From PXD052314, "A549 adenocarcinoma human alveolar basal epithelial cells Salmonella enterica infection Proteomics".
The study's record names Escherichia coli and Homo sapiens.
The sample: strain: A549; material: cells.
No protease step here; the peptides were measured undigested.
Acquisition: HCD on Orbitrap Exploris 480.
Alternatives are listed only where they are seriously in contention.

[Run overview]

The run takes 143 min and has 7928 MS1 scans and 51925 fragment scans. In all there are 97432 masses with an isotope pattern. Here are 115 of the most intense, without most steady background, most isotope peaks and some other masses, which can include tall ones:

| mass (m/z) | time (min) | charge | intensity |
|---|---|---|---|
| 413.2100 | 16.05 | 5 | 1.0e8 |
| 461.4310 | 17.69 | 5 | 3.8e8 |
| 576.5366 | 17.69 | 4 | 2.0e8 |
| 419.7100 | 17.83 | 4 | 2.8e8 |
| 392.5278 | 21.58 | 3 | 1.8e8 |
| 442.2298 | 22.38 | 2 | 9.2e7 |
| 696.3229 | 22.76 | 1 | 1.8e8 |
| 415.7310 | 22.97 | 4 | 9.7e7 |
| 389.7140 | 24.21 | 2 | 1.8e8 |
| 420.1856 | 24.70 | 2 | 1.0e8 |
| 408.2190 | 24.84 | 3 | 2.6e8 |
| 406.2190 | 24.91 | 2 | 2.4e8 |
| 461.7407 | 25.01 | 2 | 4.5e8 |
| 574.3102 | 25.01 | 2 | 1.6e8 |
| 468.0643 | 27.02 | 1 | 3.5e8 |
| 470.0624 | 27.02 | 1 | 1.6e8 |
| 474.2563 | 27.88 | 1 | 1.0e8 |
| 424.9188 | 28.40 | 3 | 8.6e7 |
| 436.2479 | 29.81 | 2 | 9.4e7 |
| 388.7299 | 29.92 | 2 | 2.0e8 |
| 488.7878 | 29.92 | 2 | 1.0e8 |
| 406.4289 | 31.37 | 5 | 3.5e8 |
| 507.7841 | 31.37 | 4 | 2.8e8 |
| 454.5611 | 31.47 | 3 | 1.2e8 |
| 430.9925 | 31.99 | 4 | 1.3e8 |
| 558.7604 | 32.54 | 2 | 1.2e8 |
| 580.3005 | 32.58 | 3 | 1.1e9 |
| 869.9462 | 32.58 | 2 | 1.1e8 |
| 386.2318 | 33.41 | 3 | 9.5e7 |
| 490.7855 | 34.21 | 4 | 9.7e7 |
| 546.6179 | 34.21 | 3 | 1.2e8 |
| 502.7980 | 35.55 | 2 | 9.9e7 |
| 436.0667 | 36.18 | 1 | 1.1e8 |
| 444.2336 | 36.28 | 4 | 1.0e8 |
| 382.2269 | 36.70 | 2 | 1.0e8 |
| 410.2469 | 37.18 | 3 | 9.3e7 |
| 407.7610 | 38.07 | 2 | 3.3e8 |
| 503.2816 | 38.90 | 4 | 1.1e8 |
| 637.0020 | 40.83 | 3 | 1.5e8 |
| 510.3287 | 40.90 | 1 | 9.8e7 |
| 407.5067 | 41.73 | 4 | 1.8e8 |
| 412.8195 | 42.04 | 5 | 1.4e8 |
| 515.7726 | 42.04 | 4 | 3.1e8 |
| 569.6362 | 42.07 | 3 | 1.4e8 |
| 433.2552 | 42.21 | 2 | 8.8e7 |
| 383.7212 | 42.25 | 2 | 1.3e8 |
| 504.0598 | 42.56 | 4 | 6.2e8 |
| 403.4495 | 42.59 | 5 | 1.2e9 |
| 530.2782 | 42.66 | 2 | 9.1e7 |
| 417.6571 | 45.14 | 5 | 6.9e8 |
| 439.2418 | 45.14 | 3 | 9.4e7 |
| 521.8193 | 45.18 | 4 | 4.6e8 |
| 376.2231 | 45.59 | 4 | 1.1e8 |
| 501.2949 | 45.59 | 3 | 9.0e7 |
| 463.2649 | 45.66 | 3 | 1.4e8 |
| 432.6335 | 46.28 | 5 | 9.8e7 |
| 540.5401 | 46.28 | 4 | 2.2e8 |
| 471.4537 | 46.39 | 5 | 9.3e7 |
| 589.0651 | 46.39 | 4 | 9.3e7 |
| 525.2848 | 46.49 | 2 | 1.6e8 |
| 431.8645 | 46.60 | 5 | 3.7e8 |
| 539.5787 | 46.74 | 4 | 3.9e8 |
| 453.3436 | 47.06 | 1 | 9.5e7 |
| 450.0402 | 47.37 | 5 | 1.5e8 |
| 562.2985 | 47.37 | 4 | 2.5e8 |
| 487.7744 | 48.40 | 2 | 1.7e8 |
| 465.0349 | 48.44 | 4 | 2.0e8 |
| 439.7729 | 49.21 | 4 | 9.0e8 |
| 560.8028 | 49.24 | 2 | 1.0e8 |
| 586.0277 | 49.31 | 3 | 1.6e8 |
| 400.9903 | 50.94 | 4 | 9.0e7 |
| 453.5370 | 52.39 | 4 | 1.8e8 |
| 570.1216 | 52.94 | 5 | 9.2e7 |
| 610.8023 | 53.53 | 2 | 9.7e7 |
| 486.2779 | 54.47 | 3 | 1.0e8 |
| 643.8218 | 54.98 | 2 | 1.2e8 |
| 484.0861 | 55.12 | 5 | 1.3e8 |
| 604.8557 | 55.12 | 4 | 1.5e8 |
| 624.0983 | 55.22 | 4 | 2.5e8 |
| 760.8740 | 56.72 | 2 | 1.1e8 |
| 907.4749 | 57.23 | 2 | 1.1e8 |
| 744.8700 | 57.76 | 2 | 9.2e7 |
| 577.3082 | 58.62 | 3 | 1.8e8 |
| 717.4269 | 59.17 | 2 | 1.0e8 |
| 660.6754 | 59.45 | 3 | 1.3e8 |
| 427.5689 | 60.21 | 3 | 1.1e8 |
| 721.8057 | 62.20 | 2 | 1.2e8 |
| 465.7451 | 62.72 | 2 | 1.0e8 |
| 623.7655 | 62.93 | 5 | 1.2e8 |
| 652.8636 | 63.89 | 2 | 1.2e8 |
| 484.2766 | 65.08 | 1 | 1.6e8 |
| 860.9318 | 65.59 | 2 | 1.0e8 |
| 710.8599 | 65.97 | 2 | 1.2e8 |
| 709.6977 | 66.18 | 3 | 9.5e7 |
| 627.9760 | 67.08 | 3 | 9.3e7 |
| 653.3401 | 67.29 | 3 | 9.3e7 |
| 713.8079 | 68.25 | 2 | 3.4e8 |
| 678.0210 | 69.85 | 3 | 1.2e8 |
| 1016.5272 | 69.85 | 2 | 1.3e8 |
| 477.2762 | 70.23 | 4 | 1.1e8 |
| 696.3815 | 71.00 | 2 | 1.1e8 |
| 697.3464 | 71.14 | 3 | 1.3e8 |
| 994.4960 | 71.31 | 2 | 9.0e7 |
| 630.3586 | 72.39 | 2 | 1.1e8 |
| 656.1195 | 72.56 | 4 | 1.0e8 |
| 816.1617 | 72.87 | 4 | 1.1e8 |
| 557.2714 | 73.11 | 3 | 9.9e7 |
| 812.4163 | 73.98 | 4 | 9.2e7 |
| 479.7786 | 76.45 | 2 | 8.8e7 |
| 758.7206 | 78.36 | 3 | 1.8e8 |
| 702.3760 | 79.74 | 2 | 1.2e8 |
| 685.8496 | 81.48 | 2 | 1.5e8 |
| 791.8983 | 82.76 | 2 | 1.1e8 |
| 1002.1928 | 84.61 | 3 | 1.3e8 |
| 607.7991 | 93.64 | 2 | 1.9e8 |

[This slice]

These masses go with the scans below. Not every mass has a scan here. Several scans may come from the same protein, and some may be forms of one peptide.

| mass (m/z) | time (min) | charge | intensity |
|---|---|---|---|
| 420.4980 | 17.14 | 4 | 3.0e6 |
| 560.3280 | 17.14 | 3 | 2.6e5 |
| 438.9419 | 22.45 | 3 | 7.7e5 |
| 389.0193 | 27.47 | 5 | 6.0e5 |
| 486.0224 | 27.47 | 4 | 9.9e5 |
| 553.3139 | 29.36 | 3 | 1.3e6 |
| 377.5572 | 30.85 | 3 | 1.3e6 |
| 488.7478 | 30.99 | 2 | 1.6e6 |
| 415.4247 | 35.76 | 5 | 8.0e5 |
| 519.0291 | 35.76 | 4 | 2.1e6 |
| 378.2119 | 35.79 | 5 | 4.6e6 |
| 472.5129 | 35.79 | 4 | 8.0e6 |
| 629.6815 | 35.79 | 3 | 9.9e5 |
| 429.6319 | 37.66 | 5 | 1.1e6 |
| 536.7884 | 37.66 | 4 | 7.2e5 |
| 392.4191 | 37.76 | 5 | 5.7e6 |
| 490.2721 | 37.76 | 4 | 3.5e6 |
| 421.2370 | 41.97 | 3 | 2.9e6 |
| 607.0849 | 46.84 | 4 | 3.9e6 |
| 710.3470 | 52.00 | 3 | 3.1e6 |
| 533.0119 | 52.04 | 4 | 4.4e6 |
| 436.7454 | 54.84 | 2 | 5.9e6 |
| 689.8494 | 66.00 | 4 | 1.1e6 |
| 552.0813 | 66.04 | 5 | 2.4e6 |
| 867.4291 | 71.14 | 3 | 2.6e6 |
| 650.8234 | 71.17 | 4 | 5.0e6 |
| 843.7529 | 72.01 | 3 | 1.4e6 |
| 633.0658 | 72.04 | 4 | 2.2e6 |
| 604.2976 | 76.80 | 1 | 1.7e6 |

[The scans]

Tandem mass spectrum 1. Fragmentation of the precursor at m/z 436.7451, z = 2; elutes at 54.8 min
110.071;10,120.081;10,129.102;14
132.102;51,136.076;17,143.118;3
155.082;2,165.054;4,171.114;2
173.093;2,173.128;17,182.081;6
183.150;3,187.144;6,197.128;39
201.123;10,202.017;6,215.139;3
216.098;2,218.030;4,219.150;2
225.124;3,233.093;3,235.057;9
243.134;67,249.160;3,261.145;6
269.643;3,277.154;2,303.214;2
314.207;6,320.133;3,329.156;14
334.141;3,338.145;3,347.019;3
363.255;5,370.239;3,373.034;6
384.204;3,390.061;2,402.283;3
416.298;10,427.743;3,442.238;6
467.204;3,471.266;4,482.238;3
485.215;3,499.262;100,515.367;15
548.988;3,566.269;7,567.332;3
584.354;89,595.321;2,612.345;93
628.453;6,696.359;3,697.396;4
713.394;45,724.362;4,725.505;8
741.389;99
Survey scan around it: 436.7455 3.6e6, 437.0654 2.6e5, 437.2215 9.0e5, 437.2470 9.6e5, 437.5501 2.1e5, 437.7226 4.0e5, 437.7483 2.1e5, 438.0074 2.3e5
Rank 1: RGDLGIEI - 95%
Peaks accounted for: {"132.102": "y1", "143.118": "int LG-CO", "171.114": "int LG", "243.134": "y2-H2O", "261.145": "y2", "329.156": "b3", "427.743": "parent-H2O 2+", "442.238": "b4", "471.266": "a5", "482.238": "b5-NH3", "499.262": "b5", "584.354": "a6", "595.321": "b6-NH3", "612.345": "b6", "713.394": "a7", "724.362": "b7-NH3", "741.389": "b7"}

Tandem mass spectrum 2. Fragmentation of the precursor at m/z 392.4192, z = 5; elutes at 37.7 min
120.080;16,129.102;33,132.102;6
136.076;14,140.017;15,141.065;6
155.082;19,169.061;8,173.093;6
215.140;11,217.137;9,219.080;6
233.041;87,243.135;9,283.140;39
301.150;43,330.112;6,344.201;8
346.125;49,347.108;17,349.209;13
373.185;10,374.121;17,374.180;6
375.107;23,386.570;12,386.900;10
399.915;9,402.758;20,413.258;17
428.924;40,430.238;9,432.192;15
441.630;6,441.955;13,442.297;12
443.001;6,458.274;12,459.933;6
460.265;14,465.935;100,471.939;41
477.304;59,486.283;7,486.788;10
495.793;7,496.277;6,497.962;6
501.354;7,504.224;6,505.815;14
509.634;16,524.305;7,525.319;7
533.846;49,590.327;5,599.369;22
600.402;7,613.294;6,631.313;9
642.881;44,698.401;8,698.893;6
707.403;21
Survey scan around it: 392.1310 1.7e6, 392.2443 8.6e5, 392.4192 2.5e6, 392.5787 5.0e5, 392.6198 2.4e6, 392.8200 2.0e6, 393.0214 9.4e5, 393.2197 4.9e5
Rank 1: ATQMLESMIKKPRPTRA - 99%
Peaks accounted for: {"155.082": "b2-H2O", "173.093": "b2", "215.140": "int LE-CO", "219.080": "int SM", "243.135": "int LE", "283.140": "b3-H2O", "301.150": "b3", "349.209": "y6 2+", "399.915": "y10 3+", "413.258": "y7 2+", "428.924": "y11 3+", "432.192": "b4", "471.939": "y12 3+", "477.304": "y8 2+", "509.634": "y13 3+", "533.846": "y9 2+", "599.369": "y10 2+", "642.881": "y11 2+", "698.401": "y12-H2O 2+", "698.893": "y12-NH3 2+", "707.403": "y12 2+"}

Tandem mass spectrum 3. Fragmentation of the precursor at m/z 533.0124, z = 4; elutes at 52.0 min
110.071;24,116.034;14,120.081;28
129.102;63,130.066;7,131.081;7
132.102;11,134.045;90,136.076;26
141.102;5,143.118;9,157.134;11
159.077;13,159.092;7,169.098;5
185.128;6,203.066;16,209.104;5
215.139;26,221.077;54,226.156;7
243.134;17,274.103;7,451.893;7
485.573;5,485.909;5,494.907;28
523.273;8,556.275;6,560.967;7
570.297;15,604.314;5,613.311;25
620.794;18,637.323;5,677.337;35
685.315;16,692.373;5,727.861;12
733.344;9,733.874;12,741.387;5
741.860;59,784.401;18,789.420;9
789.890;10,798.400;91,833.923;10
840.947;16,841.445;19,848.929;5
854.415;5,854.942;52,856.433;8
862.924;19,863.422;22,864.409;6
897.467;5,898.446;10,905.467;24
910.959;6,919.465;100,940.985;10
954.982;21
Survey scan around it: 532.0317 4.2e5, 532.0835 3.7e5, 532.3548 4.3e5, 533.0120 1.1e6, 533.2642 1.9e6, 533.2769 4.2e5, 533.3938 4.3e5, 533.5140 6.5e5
Rank 1: IENHEGVRRFDEILEASD - 90%
Peaks accounted for: {"110.071": "imm H", "116.034": "y1-H2O", "120.081": "imm F", "131.081": "int AS-CO", "134.045": "y1", "159.077": "int AS", "203.066": "y2-H2O", "215.139": "a2", "221.077": "y2", "243.134": "b2", "274.103": "y3-H2O", "451.893": "b11 3+", "494.907": "b12 3+", "570.297": "b14 3+", "613.311": "b15 3+", "677.337": "b11 2+", "733.344": "b12-NH3 2+", "741.860": "b12 2+", "789.890": "b13-NH3 2+", "798.400": "b13 2+", "854.942": "b14 2+", "910.959": "b15-NH3 2+", "919.465": "b15 2+", "954.982": "b16 2+"}

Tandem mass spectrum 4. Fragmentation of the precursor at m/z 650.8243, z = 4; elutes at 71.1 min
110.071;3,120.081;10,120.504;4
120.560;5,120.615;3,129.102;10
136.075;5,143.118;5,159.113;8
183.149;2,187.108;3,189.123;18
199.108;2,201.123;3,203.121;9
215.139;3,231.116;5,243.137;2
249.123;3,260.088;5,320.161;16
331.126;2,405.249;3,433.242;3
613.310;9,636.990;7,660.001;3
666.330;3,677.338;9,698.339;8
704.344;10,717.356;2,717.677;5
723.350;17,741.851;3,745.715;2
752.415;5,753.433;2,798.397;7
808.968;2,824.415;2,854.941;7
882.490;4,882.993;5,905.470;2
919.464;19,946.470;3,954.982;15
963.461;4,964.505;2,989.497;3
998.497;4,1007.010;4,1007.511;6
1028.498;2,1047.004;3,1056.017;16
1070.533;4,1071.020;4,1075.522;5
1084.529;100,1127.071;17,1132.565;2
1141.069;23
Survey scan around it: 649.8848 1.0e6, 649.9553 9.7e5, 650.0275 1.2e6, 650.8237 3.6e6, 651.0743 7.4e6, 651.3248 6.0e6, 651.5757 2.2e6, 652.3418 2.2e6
Compared with scan 3, the neutral mass is about 471.25 Da heavier. Recurring here: that scan's b2, b11 2+, b12 2+, b13 2+, b14 2+, b15 2+, b15 3+ and b16 2+.
Rank 1: IENHEGVRRFDEILEASDGIMVA - 99%
Peaks accounted for: {"110.071": "imm H", "120.081": "imm F", "189.123": "y2", "203.121": "int MV-CO", "215.139": "a2", "231.116": "int MV", "243.137": "b2", "260.088": "int SDG", "320.161": "y3", "331.126": "int ASDG", "433.242": "y4", "613.310": "b15 3+", "636.990": "b16 3+", "660.001": "y18 3+", "677.338": "b11 2+", "704.344": "b18 3+", "723.350": "b19 3+", "741.851": "b12 2+", "798.397": "b13 2+", "824.415": "y15-H2O 2+", "854.941": "b14 2+", "919.464": "b15 2+", "946.470": "b16-NH3 2+", "954.982": "b16 2+", "989.497": "y18 2+", "998.497": "b17 2+", "1047.004": "b18-H2O 2+", "1056.017": "b18 2+", "1075.522": "b19-H2O 2+", "1084.529": "b19 2+", "1132.565": "b20-NH3 2+", "1141.069": "b20 2+"}

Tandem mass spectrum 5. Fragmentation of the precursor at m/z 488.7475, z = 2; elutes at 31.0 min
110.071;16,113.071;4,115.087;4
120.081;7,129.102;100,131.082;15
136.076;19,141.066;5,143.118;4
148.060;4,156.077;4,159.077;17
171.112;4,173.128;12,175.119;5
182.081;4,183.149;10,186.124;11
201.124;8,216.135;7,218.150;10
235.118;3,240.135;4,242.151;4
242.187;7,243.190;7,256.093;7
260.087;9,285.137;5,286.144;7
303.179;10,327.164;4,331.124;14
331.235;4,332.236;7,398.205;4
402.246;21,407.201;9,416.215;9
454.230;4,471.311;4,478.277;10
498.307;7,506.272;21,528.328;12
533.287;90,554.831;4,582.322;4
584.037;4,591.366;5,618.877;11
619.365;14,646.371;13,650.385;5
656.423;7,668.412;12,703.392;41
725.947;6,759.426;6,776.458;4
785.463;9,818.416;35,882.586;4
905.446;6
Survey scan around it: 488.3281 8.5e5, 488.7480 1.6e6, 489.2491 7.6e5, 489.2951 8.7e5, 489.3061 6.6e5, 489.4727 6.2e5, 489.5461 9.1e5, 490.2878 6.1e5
Rank 1: ASDGIMVARG - 99%
Peaks accounted for: {"131.082": "a2", "141.066": "b2-H2O", "159.077": "b2", "256.093": "b3-H2O", "260.087": "int SDG", "303.179": "y3", "331.124": "b4", "402.246": "y4", "533.287": "y5", "646.371": "y6", "703.392": "y7", "818.416": "y8", "905.446": "y9"}
Probably co-isolated: RYSVIVKSRGIIKSKGY/4 at m/z 489.30, with y1 182.081, b3 407.201, y4 454.230, b4 506.272, y5 582.322

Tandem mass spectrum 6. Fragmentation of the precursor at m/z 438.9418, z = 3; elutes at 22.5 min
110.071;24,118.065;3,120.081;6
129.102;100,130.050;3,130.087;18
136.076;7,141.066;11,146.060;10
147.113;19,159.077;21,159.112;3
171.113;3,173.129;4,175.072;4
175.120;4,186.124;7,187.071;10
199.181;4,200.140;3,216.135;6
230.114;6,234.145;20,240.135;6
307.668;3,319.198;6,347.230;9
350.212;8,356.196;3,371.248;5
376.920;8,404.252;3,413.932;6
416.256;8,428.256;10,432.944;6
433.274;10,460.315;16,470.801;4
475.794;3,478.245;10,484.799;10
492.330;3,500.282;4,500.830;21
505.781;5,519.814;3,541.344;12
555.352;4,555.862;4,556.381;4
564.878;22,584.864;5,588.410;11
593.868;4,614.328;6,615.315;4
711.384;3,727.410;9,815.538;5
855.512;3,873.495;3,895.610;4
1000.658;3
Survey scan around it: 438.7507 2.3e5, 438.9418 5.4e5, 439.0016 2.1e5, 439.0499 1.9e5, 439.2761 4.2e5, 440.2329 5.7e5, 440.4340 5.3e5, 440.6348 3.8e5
Rank 1: GEKGKNIKIISK - 99%
Peaks accounted for: {"129.102": "y1-H2O", "130.087": "y1-NH3", "147.113": "y1", "159.077": "a2", "186.124": "int KG", "187.071": "b2", "216.135": "y2-H2O", "234.145": "y2", "307.668": "b6 2+", "347.230": "y3", "376.920": "y10 3+", "428.256": "b8 2+", "432.944": "parent-H2O 3+", "460.315": "y4", "475.794": "b9-H2O 2+", "484.799": "b9 2+", "500.282": "b5", "500.830": "y9 2+", "541.344": "b10 2+", "564.878": "y10 2+", "584.864": "b11 2+", "588.410": "y5", "614.328": "b6", "727.410": "b7", "815.538": "y7", "855.512": "b8", "1000.658": "y9"}

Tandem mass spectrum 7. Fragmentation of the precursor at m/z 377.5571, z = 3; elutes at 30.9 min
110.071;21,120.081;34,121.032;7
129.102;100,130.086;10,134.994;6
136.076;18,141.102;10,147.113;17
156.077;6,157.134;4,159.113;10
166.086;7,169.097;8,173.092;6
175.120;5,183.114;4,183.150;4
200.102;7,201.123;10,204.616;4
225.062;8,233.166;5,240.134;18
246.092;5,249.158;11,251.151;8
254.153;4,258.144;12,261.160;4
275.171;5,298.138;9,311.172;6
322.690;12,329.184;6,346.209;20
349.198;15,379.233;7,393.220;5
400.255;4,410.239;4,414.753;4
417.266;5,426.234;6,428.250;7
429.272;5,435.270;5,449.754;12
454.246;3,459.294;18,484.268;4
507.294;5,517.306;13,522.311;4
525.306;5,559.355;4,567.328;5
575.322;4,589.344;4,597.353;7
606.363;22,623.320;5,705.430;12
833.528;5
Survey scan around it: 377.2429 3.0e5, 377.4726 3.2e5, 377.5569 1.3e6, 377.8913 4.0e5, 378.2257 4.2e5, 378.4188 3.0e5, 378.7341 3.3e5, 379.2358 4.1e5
Rank 1: PAEKVFLAQK - 99%
Peaks accounted for: {"120.081": "imm F", "129.102": "y1-H2O", "130.086": "y1-NH3", "141.102": "a2", "147.113": "y1", "169.097": "b2", "204.616": "b4-H2O 2+", "254.153": "b5-H2O 2+", "258.144": "y2-NH3", "275.171": "y2", "298.138": "b3", "329.184": "y3-NH3", "346.209": "y3", "417.266": "y7 2+", "426.234": "b4", "428.250": "int AEKV", "459.294": "y4", "484.268": "b9-NH3 2+", "507.294": "b5-H2O", "517.306": "y9 2+", "525.306": "b5", "606.363": "y5", "705.430": "y6", "833.528": "y7"}

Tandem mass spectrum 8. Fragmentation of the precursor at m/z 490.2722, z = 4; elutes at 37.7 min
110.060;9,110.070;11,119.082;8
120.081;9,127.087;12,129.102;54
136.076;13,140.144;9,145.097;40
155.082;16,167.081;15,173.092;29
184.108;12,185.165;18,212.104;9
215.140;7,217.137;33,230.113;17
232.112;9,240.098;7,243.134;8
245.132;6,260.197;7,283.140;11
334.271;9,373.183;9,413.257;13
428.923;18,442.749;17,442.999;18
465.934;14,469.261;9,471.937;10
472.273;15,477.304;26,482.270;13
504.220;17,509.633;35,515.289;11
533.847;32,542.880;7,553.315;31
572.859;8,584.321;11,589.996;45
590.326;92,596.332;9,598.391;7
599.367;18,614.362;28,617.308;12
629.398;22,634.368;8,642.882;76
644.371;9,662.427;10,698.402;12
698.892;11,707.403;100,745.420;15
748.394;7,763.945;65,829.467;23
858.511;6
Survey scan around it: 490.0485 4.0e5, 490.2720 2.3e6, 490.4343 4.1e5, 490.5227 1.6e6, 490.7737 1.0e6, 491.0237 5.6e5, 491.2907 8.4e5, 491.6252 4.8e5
The same neutral mass as scan 2, at another charge and at about the same time. Recurring here: scan 2's y8 2+, y9 2+, y10 2+, y11 2+, y11 3+, y12 2+, y12 3+ and y13 3+.
Rank 1: ATQMLESMIKKPRPTRA - 99%
Peaks accounted for: {"145.097": "a2", "155.082": "b2-H2O", "173.092": "b2", "212.104": "int TQ-H2O", "215.140": "int LE-CO", "217.137": "int ML-CO", "230.113": "int TQ", "243.134": "int LE", "245.132": "int ML", "283.140": "b3-H2O", "413.257": "y7 2+", "428.923": "y11 3+", "471.937": "y12 3+", "472.273": "y12 3+ M+1", "477.304": "y8 2+", "509.633": "y13 3+", "533.847": "y9 2+", "553.315": "y14 3+", "599.367": "y10 2+", "634.368": "y11-NH3 2+", "642.882": "y11 2+", "698.402": "y12-H2O 2+", "698.892": "y12-NH3 2+", "707.403": "y12 2+", "763.945": "y13 2+", "829.467": "y14 2+"}

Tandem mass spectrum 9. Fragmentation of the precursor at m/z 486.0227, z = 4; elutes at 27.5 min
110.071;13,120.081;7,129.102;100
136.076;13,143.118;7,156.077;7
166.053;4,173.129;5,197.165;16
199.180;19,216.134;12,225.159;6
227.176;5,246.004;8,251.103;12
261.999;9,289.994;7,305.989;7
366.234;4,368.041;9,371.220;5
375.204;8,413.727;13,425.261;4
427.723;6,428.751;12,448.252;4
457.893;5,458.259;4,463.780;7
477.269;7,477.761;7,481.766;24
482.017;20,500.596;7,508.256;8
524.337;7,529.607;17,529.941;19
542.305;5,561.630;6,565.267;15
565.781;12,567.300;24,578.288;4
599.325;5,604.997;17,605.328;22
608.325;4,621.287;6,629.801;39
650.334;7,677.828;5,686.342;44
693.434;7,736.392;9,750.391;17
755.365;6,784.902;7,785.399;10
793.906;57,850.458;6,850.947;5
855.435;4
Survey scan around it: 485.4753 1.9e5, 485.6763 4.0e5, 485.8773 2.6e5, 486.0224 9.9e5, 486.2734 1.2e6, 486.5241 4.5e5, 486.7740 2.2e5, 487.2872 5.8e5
Rank 1: KIISKIENHEGVRRFD - 99%
Peaks accounted for: {"110.071": "imm H", "120.081": "imm F", "199.180": "int II-CO", "216.134": "int SK", "225.159": "b2-NH3", "227.176": "int II", "375.204": "y6 2+", "457.893": "y11 3+", "458.259": "int SKIE", "481.766": "parent-NH3 4+", "482.017": "parent-NH3 4+ M+1", "500.596": "y12 3+", "508.256": "y8 2+", "529.607": "y13 3+", "529.941": "y13 3+ M+1", "567.300": "y14 3+", "604.997": "y15 3+", "605.328": "y15 3+ M+1", "621.287": "y10-NH3 2+", "629.801": "y10 2+", "677.828": "y11-NH3 2+", "686.342": "y11 2+", "750.391": "y12 2+", "784.902": "y13-H2O 2+", "785.399": "y13-NH3 2+", "793.906": "y13 2+"}

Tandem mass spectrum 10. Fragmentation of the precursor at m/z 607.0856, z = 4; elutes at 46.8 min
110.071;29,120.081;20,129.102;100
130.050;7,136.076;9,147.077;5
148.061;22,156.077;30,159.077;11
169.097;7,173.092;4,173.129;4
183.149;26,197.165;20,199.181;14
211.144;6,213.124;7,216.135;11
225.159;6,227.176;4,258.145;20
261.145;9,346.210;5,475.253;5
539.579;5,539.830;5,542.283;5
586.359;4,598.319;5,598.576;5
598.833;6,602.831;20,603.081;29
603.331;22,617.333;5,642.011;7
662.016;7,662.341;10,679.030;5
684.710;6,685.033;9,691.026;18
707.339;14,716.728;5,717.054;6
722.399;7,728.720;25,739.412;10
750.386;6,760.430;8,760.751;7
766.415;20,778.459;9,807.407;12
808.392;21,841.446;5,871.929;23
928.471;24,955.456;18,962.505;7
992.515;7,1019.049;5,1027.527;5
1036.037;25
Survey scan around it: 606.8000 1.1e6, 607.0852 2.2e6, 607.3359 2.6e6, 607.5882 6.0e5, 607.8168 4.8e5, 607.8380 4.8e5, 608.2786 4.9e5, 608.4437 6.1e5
Against scan 9, this peptide measures about 484.25 Da heavier. Shifted by that mass, divided by the ion's charge: scan 9's y6 2+ to 617.333 (y10 2+ here), y8 2+ to 750.386 (y12 2+ here), y10 2+ to 871.929 (y14 2+ here), y11 2+ to 928.471 (y15 2+ here), y12 2+ to 992.515 (y16 2+ here).
Rank 1: KIISKIENHEGVRRFDEILE - 99%
Peaks accounted for: {"110.071": "imm H", "120.081": "imm F", "130.050": "y1-H2O", "148.061": "y1", "225.159": "b2-NH3", "261.145": "y2", "602.831": "parent-NH3 4+", "603.081": "parent-NH3 4+ M+1", "603.331": "parent-NH3 4+ M+2", "617.333": "y10 2+", "662.016": "y16 3+", "684.710": "b17 3+", "691.026": "y17 3+", "722.399": "b18 3+", "728.720": "y18 3+", "750.386": "y12 2+", "766.415": "y19 3+", "807.407": "y13 2+", "871.929": "y14 2+", "928.471": "y15 2+", "992.515": "y16 2+", "1027.527": "y17-NH3 2+", "1036.037": "y17 2+"}

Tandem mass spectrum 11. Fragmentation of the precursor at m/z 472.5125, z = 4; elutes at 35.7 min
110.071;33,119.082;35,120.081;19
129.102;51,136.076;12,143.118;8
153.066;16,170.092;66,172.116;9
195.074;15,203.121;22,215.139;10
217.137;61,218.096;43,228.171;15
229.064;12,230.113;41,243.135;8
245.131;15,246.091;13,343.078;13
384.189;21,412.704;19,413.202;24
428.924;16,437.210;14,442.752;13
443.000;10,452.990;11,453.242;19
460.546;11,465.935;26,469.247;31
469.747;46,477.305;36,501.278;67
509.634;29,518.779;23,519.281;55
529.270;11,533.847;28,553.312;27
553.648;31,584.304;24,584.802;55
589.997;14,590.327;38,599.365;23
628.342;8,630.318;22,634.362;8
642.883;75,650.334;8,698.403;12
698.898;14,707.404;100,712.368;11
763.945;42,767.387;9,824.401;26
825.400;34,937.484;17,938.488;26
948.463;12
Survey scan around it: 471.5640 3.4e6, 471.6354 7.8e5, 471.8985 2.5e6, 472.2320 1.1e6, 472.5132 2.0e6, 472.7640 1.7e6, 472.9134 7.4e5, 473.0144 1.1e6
Compared with scan 2, this peptide measures about 71.04 Da lighter. Recurring here: scan 2's y8 2+, y9 2+, y10 2+, y11 2+, y11 3+, y12 2+ and y13 3+. Shifted by that mass: scan 2's b3 to 230.113 (b2 here).
Rank 1: TQMLESMIKKPRPTRA - 90%
Peaks accounted for: {"230.113": "b2", "428.924": "y11 3+", "477.305": "y8 2+", "509.634": "y13 3+", "533.847": "y9 2+", "553.312": "y14 3+", "553.648": "y14 3+ M+1", "599.365": "y10 2+", "642.883": "y11 2+", "698.403": "y12-H2O 2+", "698.898": "y12-H2O 2+ M+1", "707.404": "y12 2+", "763.945": "y13 2+"}
Probably co-isolated: NMMVLGHEPRQT/3 at m/z 471.56, with b2 246.091, y4 501.278, y5 630.318, y7 824.401, y8 937.484

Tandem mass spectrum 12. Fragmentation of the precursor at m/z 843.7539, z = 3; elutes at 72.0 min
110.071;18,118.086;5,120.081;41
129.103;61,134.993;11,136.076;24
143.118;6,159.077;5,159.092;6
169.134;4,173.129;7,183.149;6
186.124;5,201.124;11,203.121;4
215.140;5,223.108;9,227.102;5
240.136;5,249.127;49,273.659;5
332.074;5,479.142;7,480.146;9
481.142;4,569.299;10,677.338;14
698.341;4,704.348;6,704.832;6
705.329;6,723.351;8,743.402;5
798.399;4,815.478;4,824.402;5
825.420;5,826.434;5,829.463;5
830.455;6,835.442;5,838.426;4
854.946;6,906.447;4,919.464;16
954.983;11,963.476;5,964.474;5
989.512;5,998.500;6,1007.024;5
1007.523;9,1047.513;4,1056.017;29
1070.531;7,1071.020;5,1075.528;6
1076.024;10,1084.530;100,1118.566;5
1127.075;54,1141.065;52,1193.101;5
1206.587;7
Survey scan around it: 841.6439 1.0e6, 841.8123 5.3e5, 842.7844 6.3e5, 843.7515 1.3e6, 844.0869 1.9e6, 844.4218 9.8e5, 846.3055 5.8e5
Relative to scan 4, the neutral mass is about 71.03 Da lighter. The peaks in common include scan 4's b13 2+, b14 2+, b15 2+, b16 2+, b17 2+, b18 2+, b19 2+ and b20 2+. Shifted by that mass: scan 4's y3 to 249.127 (y2 here).
Rank 1: IENHEGVRRFDEILEASDGIMV - 90%
Peaks accounted for: {"110.071": "imm H", "118.086": "y1", "120.081": "imm F", "159.077": "int AS", "215.140": "a2", "249.127": "y2", "677.338": "b11 2+", "798.399": "b13 2+", "854.946": "b14 2+", "919.464": "b15 2+", "954.983": "b16 2+", "998.500": "b17 2+", "1056.017": "b18 2+", "1075.528": "b19-H2O 2+", "1076.024": "b19-H2O 2+ M+1", "1084.530": "b19 2+", "1141.065": "b20 2+", "1206.587": "b21 2+"}

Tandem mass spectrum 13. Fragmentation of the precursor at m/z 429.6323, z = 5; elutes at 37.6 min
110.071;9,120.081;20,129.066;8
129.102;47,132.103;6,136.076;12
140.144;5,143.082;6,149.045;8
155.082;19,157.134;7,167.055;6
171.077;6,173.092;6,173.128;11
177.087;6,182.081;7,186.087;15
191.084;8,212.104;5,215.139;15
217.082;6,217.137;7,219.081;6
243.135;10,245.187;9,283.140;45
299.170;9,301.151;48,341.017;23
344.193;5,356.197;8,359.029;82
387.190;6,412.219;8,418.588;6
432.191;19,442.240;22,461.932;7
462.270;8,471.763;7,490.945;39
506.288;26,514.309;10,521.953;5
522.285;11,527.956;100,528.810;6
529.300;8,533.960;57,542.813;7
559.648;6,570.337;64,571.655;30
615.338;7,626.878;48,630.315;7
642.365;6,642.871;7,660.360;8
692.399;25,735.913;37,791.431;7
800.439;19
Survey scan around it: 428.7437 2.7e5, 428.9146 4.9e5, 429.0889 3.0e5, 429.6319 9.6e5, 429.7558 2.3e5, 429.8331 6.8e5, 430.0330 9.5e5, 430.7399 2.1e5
Relative to scan 8, this peptide measures about 186.07 Da heavier. Shared peaks include scan 8's b2. Moved by the same mass, divided by the ion's charge: that scan's y7 2+ to 506.288 (y9 2+ here), y8 2+ to 570.337 (y10 2+ here), y9 2+ to 626.878 (y11 2+ here), y10 2+ to 692.399 (y12 2+ here), y11 2+ to 735.913 (y13 2+ here).
Rank 1: ATQMLESMIKKPRPTRAEG - 99%
Peaks accounted for: {"155.082": "b2-H2O", "173.092": "b2", "191.084": "int SM-CO", "215.139": "int LE-CO", "217.082": "int ES", "219.081": "int SM", "243.135": "int LE", "283.140": "b3-H2O", "301.151": "b3", "432.191": "b4", "442.240": "y8 2+", "461.932": "y12 3+", "462.270": "y12 3+ M+1", "490.945": "y13 3+", "506.288": "y9 2+", "533.960": "y14 3+", "570.337": "y10 2+", "615.338": "y16 3+", "626.878": "y11 2+", "630.315": "y6", "692.399": "y12 2+", "735.913": "y13 2+", "791.431": "y14-H2O 2+", "800.439": "y14 2+"}

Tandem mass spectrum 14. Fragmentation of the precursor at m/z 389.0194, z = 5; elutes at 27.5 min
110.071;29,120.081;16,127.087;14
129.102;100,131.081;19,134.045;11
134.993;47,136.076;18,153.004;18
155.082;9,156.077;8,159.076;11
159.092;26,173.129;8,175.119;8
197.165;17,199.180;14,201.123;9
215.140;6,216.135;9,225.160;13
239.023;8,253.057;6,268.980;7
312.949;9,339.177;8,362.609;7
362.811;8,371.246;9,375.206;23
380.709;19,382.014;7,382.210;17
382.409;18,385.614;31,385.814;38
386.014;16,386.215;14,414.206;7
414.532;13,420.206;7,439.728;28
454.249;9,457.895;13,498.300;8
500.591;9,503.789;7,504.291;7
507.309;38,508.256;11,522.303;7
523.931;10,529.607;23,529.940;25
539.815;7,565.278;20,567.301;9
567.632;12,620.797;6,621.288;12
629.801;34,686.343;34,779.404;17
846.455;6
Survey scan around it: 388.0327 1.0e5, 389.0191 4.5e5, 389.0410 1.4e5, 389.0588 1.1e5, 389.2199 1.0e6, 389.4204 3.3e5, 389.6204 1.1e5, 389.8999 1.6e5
The same neutral mass as scan 9, at another charge and at about the same time. The peaks in common include that scan's y6 2+, y8 2+, y10 2+, y11 2+, y11 3+, y12 3+, y13 3+ and y14 3+.
Rank 1: KIISKIENHEGVRRFD - 99%
Peaks accounted for: {"110.071": "imm H", "120.081": "imm F", "134.045": "y1", "225.160": "b2-NH3", "339.177": "y8 3+", "375.206": "y6 2+", "385.614": "parent-NH3 5+", "385.814": "parent-NH3 5+ M+1", "386.014": "parent-NH3 5+ M+2", "386.215": "parent-NH3 5+ M+3", "420.206": "y10 3+", "439.728": "y7 2+", "457.895": "y11 3+", "500.591": "y12 3+", "508.256": "y8 2+", "529.607": "y13 3+", "529.940": "y13 3+ M+1", "565.278": "y9 2+", "567.301": "y14 3+", "567.632": "y14 3+ M+1", "620.797": "y10-H2O 2+", "621.288": "y10-NH3 2+", "629.801": "y10 2+", "686.343": "y11 2+"}

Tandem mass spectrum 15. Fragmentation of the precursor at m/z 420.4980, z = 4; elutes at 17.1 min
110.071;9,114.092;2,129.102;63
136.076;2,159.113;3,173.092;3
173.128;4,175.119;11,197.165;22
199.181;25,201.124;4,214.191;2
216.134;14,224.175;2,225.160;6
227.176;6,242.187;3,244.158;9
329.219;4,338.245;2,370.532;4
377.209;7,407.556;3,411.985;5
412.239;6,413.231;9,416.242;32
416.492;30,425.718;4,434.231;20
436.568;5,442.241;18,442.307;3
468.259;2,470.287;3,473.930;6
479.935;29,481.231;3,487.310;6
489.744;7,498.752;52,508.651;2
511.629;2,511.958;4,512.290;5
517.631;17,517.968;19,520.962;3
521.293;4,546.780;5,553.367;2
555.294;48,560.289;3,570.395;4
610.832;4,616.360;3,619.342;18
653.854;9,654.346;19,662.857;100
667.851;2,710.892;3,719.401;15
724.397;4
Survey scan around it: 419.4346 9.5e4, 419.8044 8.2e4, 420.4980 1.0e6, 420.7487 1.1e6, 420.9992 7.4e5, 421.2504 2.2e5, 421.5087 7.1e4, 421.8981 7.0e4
Against scan 14, this peptide measures about 262.10 Da lighter. Moved by the same mass, divided by the ion's charge: scan 14's y6 2+ to 244.158 (y4 2+ here), y8 2+ to 377.209 (y6 2+ here), y9 2+ to 434.231 (y7 2+ here), y10 2+ to 498.752 (y8 2+ here), y11 2+ to 555.294 (y9 2+ here).
Rank 1: KIISKIENHEGVRR - 99%
Peaks accounted for: {"110.071": "imm H", "173.128": "int IS-CO", "175.119": "y1", "199.181": "int II-CO", "201.124": "int IS", "214.191": "a2", "216.134": "int SK", "224.175": "b2-H2O", "225.160": "b2-NH3", "227.176": "int II", "242.187": "b2", "244.158": "y4 2+", "329.219": "int ISK", "338.245": "b3-NH3", "370.532": "y9 3+", "377.209": "y6 2+", "413.231": "y10 3+", "416.242": "parent-NH3 4+", "416.492": "parent-NH3 4+ M+1", "425.718": "y7-NH3 2+", "434.231": "y7 2+", "442.241": "y11 3+", "442.307": "b4", "470.287": "y4-NH3", "479.935": "y12 3+", "487.310": "y4", "489.744": "y8-H2O 2+", "498.752": "y8 2+", "517.631": "y13 3+", "517.968": "y13 3+ M+1", "546.780": "y9-NH3 2+", "553.367": "b5-NH3", "555.294": "y9 2+", "570.395": "b5", "610.832": "y10-NH3 2+", "619.342": "y10 2+", "653.854": "y11-H2O 2+", "654.346": "y11-NH3 2+", "662.857": "y11 2+", "710.892": "y12-NH3 2+", "719.401": "y12 2+"}

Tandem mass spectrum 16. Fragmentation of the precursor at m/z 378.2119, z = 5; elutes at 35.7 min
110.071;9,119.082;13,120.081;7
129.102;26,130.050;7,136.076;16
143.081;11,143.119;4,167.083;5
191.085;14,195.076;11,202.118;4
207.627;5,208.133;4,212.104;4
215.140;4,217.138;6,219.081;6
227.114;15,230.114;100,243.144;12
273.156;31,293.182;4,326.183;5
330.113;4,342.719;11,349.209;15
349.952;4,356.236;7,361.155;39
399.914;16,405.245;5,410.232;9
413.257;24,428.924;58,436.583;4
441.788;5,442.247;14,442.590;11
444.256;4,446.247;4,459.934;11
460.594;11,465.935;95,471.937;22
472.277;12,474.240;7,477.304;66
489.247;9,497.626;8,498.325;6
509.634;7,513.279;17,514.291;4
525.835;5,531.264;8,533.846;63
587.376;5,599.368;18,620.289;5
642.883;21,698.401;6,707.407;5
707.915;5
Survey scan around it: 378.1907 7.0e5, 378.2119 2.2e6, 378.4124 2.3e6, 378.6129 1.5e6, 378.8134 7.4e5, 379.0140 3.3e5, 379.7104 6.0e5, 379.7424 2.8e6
Same neutral mass as scan 11, in a different charge state and at about the same time. Shared peaks include scan 11's b2, y8 2+, y9 2+, y10 2+, y11 2+, y11 3+, y12 2+ and y13 3+.
Rank 1: TQMLESMIKKPRPTRA - 99%
Peaks accounted for: {"191.085": "int SM-CO", "202.118": "a2", "212.104": "b2-H2O", "219.081": "int SM", "230.114": "b2", "349.209": "y6 2+", "356.236": "y9 3+", "361.155": "b3", "399.914": "y10 3+", "413.257": "y7 2+", "428.924": "y11 3+", "444.256": "y4", "446.247": "a4", "471.937": "y12 3+", "474.240": "b4", "477.304": "y8 2+", "509.634": "y13 3+", "533.846": "y9 2+", "599.368": "y10 2+", "642.883": "y11 2+", "698.401": "y12-H2O 2+", "707.407": "y12 2+", "707.915": "y12 2+ M+1"}
Probably co-isolated: ADRVAMYVHA/3 at m/z 378.19, with y2 227.114, y3 326.183, y4 489.247, b5 513.279, y5 620.289

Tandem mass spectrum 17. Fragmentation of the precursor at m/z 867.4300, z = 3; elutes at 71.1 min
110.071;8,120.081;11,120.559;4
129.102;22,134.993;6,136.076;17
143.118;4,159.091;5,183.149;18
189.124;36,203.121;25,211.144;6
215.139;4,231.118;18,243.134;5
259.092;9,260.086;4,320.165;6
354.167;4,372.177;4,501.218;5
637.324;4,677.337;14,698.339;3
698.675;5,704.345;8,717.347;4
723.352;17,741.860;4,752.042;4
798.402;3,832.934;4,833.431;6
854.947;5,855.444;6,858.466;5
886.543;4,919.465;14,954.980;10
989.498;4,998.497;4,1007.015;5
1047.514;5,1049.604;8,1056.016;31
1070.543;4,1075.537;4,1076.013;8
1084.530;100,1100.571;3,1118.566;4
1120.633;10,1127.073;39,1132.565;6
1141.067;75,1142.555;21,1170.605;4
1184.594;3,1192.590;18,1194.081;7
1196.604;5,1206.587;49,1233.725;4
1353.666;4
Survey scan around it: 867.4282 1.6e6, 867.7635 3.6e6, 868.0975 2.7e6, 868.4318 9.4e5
Same neutral mass as scan 4, at another charge and at about the same time. Recurring here: that scan's b16 2+, b17 2+, b18 2+, b19 2+, b20 2+, y2, y3 and y18 2+.
Rank 1: IENHEGVRRFDEILEASDGIMVA - 99%
Peaks accounted for: {"110.071": "imm H", "120.081": "imm F", "189.124": "y2", "203.121": "int MV-CO", "215.139": "a2", "231.118": "int MV", "243.134": "b2", "260.086": "int SDG", "320.165": "y3", "677.337": "b11 2+", "741.860": "b12 2+", "798.402": "b13 2+", "854.947": "b14 2+", "855.444": "b14 2+ M+1", "919.465": "b15 2+", "954.980": "b16 2+", "989.498": "y18 2+", "998.497": "b17 2+", "1056.016": "b18 2+", "1076.013": "b19-NH3 2+", "1084.530": "b19 2+", "1100.571": "y11-H2O", "1118.566": "y11", "1132.565": "b20-NH3 2+", "1141.067": "b20 2+", "1206.587": "b21 2+", "1353.666": "b11"}
Probably co-isolated: EEIELAYEQVAKALK/2 at m/z 867.47, with b2 259.092, b3 372.177, b4 501.218, y8 886.543, y9 1049.604, y10 1120.633, y11 1233.725

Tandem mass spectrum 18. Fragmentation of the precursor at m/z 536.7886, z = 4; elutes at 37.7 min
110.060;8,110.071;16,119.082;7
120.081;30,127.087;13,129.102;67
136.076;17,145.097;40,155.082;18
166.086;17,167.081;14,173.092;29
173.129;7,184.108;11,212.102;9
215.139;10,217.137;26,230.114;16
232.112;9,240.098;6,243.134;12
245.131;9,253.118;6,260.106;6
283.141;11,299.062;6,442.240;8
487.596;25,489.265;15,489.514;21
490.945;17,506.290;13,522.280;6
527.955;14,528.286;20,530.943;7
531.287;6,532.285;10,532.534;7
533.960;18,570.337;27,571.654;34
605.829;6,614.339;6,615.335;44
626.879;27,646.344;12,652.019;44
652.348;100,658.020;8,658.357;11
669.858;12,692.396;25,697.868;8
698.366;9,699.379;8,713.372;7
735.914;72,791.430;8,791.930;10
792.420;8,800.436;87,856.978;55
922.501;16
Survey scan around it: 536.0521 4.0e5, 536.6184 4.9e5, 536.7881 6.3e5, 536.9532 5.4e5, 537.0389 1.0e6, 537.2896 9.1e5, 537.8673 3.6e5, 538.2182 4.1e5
Same neutral mass as scan 13, at another charge and at about the same time. Shared peaks include that scan's y10 2+, y11 2+, y12 2+, y13 2+, y13 3+, y14 2+, y14 3+ and y16 3+.
Rank 1: ATQMLESMIKKPRPTRAEG - 99%
Peaks accounted for: {"145.097": "a2", "155.082": "b2-H2O", "173.092": "b2", "212.102": "int TQ-H2O", "215.139": "int LE-CO", "217.137": "int ML-CO", "230.114": "int TQ", "232.112": "int QM-CO", "243.134": "int LE", "245.131": "int ML", "260.106": "int QM", "283.141": "b3-H2O", "442.240": "y8 2+", "490.945": "y13 3+", "506.290": "y9 2+", "532.285": "parent-H2O 4+", "532.534": "parent-NH3 4+", "533.960": "y14 3+", "570.337": "y10 2+", "615.335": "y16 3+", "626.879": "y11 2+", "658.020": "y17 3+", "658.357": "y17 3+ M+1", "692.396": "y12 2+", "735.914": "y13 2+", "791.430": "y14-H2O 2+", "791.930": "y14-NH3 2+", "800.436": "y14 2+", "922.501": "y16 2+"}

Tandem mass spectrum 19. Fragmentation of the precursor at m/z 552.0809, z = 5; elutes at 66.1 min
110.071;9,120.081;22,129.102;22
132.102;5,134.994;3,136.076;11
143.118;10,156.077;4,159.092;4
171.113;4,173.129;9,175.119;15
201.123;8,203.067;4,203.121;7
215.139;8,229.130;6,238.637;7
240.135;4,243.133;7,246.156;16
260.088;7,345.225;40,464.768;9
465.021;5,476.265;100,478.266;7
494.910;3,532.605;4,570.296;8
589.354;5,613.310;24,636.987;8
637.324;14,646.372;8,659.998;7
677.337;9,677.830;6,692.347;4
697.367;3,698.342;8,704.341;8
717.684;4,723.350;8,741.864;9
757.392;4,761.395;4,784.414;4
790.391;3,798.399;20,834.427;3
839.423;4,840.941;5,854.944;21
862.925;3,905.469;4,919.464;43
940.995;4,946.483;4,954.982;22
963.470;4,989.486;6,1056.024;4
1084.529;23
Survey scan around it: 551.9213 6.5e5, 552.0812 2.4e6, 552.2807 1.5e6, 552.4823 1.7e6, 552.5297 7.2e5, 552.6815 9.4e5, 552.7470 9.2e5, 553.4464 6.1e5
Compared with scan 17, this peptide measures about 156.10 Da heavier. The peaks in common include that scan's b2, b11 2+, b12 2+, b13 2+, b14 2+, b16 2+, b18 2+ and b19 2+. Moved by the same mass: that scan's y2 to 345.225 (y3 here), y3 to 476.265 (y4 here).
Rank 1: IENHEGVRRFDEILEASDGIMVAR - 99%
Peaks accounted for: {"110.071": "imm H", "120.081": "imm F", "143.118": "int GI-CO", "171.113": "int GI", "175.119": "y1", "203.067": "int SD", "215.139": "a2", "229.130": "y2-NH3", "238.637": "y4 2+", "243.133": "b2", "246.156": "y2", "260.088": "int SDG", "345.225": "y3", "476.265": "y4", "494.910": "b12 3+", "532.605": "b13 3+", "570.296": "b14 3+", "589.354": "y5", "613.310": "b15 3+", "636.987": "b16 3+", "637.324": "b16 3+ M+1", "646.372": "y6", "677.337": "b11 2+", "704.341": "b18 3+", "723.350": "b19 3+", "741.864": "b12 2+", "761.395": "y7", "798.399": "b13 2+", "854.944": "b14 2+", "919.464": "y9", "946.483": "b16-NH3 2+", "954.982": "b16 2+", "989.486": "b17-H2O 2+", "1056.024": "b18 2+", "1084.529": "b19 2+"}

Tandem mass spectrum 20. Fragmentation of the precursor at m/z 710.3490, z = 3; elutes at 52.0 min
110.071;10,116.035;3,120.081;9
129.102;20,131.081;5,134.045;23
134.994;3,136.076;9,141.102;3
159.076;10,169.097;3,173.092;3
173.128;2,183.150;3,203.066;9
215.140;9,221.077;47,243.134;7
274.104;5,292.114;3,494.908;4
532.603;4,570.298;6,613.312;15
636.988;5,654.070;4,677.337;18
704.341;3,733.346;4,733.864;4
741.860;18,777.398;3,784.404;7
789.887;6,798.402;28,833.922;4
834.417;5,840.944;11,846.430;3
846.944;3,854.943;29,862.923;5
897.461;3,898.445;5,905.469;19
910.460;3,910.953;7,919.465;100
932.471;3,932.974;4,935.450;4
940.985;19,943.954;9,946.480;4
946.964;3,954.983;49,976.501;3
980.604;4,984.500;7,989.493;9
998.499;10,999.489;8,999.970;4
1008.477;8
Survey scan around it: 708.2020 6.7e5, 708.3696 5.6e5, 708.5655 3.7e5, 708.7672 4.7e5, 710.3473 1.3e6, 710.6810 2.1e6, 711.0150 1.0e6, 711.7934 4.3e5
Same neutral mass as scan 3, at another charge and at about the same time. Recurring here: that scan's b11 2+, b12 2+, b13 2+, b14 2+, b15 2+, b16 2+, y1 and y2.
Rank 1: IENHEGVRRFDEILEASD - 99%
Peaks accounted for: {"110.071": "imm H", "116.035": "y1-H2O", "120.081": "imm F", "131.081": "int AS-CO", "134.045": "y1", "159.076": "int AS", "203.066": "y2-H2O", "215.140": "a2", "221.077": "y2", "243.134": "b2", "274.104": "y3-H2O", "292.114": "y3", "677.337": "b11 2+", "704.341": "parent-H2O 3+", "733.346": "b12-NH3 2+", "741.860": "b12 2+", "789.887": "b13-NH3 2+", "798.402": "b13 2+", "846.430": "b14-NH3 2+", "854.943": "b14 2+", "910.460": "b15-H2O 2+", "910.953": "b15-NH3 2+", "919.465": "b15 2+", "943.954": "y16 2+", "954.983": "b16 2+", "989.493": "b17-H2O 2+", "998.499": "b17 2+", "999.970": "y17-NH3 2+", "1008.477": "y17 2+"}

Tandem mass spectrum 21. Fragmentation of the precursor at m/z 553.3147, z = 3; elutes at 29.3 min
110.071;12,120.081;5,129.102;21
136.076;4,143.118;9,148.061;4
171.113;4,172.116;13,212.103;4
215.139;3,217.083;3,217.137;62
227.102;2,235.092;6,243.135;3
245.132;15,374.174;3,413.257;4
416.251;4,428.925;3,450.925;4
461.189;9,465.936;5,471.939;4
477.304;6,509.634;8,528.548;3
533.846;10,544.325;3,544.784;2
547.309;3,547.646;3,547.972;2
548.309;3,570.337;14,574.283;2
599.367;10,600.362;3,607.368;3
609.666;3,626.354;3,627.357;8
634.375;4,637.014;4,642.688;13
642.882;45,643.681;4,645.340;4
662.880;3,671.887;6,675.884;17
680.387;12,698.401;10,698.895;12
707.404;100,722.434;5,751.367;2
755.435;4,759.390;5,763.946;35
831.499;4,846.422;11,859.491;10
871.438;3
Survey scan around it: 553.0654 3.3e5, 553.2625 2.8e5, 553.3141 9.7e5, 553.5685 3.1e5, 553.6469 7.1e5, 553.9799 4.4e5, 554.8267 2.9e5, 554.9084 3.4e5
Against scan 11, this peptide measures about 229.10 Da lighter. Shared peaks include scan 11's y8 2+, y9 2+, y10 2+, y11 2+, y11 3+, y12 2+, y13 2+ and y13 3+.
Rank 1: MLESMIKKPRPTRA - 99%
Peaks accounted for: {"215.139": "int LE-CO", "217.083": "int ES", "217.137": "a2", "243.135": "int LE", "245.132": "b2", "374.174": "b3", "413.257": "y7 2+", "428.925": "y11 3+", "471.939": "y12 3+", "477.304": "y8 2+", "509.634": "y13 3+", "533.846": "y9 2+", "547.309": "parent-H2O 3+", "547.646": "parent-H2O 3+ M+1", "599.367": "y10 2+", "600.362": "y5", "634.375": "y11-NH3 2+", "642.882": "y11 2+", "680.387": "y6-NH3", "698.401": "y12-H2O 2+", "698.895": "y12-NH3 2+", "707.404": "y12 2+", "755.435": "y13-NH3 2+", "763.946": "y13 2+"}

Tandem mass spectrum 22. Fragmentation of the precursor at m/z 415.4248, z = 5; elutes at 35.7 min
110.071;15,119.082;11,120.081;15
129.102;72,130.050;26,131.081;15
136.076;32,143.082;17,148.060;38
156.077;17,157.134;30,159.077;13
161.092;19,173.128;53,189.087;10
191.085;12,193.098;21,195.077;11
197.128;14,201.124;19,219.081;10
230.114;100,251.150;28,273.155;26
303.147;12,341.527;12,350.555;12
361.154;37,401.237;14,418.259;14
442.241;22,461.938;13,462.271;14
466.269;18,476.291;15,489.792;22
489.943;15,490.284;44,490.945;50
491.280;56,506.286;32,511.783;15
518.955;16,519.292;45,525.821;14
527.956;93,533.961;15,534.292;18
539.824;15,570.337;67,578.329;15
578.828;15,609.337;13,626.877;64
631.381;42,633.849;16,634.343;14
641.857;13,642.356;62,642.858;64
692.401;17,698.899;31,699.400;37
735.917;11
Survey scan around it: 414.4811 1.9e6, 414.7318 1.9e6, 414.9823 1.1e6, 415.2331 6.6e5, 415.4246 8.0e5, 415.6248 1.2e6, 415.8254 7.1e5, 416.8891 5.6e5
Relative to scan 13, the neutral mass is about 71.04 Da lighter. Shared peaks include scan 13's y9 2+, y10 2+, y11 2+, y12 2+, y12 3+, y13 2+, y13 3+ and y14 3+. Moved by the same mass: that scan's b3 to 230.114 (b2 here), b4 to 361.154 (b3 here).
Rank 1: TQMLESMIKKPRPTRAEG - 99%
Peaks accounted for: {"230.114": "b2", "361.154": "b3", "418.259": "y11 3+", "442.241": "y8 2+", "461.938": "y12 3+", "462.271": "y12 3+ M+1", "490.945": "y13 3+", "491.280": "y13 3+ M+1", "506.286": "y9 2+", "533.961": "y14 3+", "534.292": "y14 3+ M+1", "570.337": "y10 2+", "626.877": "y11 2+", "692.401": "y12 2+", "735.917": "y13 2+"}

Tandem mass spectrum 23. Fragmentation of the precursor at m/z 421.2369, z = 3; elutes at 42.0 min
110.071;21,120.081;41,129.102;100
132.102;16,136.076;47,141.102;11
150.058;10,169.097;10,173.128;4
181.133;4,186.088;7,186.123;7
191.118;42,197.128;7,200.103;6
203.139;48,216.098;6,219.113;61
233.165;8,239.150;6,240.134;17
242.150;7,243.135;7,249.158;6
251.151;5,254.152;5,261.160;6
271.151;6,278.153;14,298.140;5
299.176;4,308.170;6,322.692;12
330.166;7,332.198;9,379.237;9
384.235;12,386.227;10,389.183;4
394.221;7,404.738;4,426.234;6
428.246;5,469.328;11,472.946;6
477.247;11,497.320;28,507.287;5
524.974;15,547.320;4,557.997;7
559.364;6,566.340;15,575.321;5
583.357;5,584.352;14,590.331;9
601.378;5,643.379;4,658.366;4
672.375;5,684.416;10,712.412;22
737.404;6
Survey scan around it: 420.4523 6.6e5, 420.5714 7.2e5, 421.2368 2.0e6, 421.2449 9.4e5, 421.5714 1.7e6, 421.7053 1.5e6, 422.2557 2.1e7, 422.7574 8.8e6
Compared with scan 7, the neutral mass is about 131.04 Da heavier. Recurring here: that scan's b2, b3 and b4. Shifted by that mass: scan 7's y1 to 278.153 (y2 here), y3 to 477.247 (y4 here), y4 to 590.331 (y5 here), y5 to 737.404 (y6 here).
Rank 1: PAEKVFLAQKM - 99%
Peaks accounted for: {"120.081": "imm F", "141.102": "a2", "150.058": "y1", "169.097": "b2", "254.152": "b5-H2O 2+", "278.153": "y2", "298.140": "b3", "389.183": "y3-NH3", "426.234": "b4", "477.247": "y4", "507.287": "b5-H2O", "590.331": "y5", "672.375": "b6", "737.404": "y6"}

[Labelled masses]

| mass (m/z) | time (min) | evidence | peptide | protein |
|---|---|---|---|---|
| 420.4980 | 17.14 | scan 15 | KIISKIENHEGVRR | PKM |
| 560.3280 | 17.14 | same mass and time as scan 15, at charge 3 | KIISKIENHEGVRR | PKM |
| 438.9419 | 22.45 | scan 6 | GEKGKNIKIISK | PKM |
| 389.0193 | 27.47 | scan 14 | KIISKIENHEGVRRFD | PKM |
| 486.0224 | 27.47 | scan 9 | KIISKIENHEGVRRFD | PKM |
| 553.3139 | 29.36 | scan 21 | MLESMIKKPRPTRA | PKM |
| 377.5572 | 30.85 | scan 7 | PAEKVFLAQK | PKM (or a close relative) |
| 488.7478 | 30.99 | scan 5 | ASDGIMVARG | PKM (or a close relative) |
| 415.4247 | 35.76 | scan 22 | TQMLESMIKKPRPTRAEG | PKM |
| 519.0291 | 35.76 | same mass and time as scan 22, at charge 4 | TQMLESMIKKPRPTRAEG | PKM |
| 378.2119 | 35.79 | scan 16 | TQMLESMIKKPRPTRA | PKM |
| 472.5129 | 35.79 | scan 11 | TQMLESMIKKPRPTRA | PKM |
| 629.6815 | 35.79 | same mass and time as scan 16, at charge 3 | TQMLESMIKKPRPTRA | PKM |
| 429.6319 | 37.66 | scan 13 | ATQMLESMIKKPRPTRAEG | PKM |
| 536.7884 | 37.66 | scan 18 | ATQMLESMIKKPRPTRAEG | PKM |
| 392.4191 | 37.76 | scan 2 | ATQMLESMIKKPRPTRA | PKM |
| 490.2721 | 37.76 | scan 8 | ATQMLESMIKKPRPTRA | PKM |
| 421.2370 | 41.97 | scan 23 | PAEKVFLAQKM | PKM (or a close relative) |
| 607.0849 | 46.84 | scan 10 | KIISKIENHEGVRRFDEILE | PKM |
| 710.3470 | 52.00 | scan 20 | IENHEGVRRFDEILEASD | PKM |
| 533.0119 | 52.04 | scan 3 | IENHEGVRRFDEILEASD | PKM |
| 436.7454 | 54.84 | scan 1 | RGDLGIEI | PKM (or a close relative) |
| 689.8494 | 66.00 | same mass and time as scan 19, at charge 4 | IENHEGVRRFDEILEASDGIMVAR | PKM |
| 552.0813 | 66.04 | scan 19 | IENHEGVRRFDEILEASDGIMVAR | PKM |
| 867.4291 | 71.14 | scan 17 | IENHEGVRRFDEILEASDGIMVA | PKM |
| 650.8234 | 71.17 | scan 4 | IENHEGVRRFDEILEASDGIMVA | PKM |
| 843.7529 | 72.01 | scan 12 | IENHEGVRRFDEILEASDGIMV | PKM |
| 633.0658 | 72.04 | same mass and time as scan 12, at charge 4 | IENHEGVRRFDEILEASDGIMV | PKM |
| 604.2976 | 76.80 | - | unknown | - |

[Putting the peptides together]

- Scans 1, 2, 3, 4, 5, 6, 7, 8, 9, 10, 11, 12, 13, 14, 15, 16, 17, 18, 19, 20, 21, 22 and 23: 17 peptides of Pyruvate kinase PKM (PKM, P14618). These scans cover residues 259-312 and 327-345 of its 531 residues. 4 of the peptides could also come from a close relative.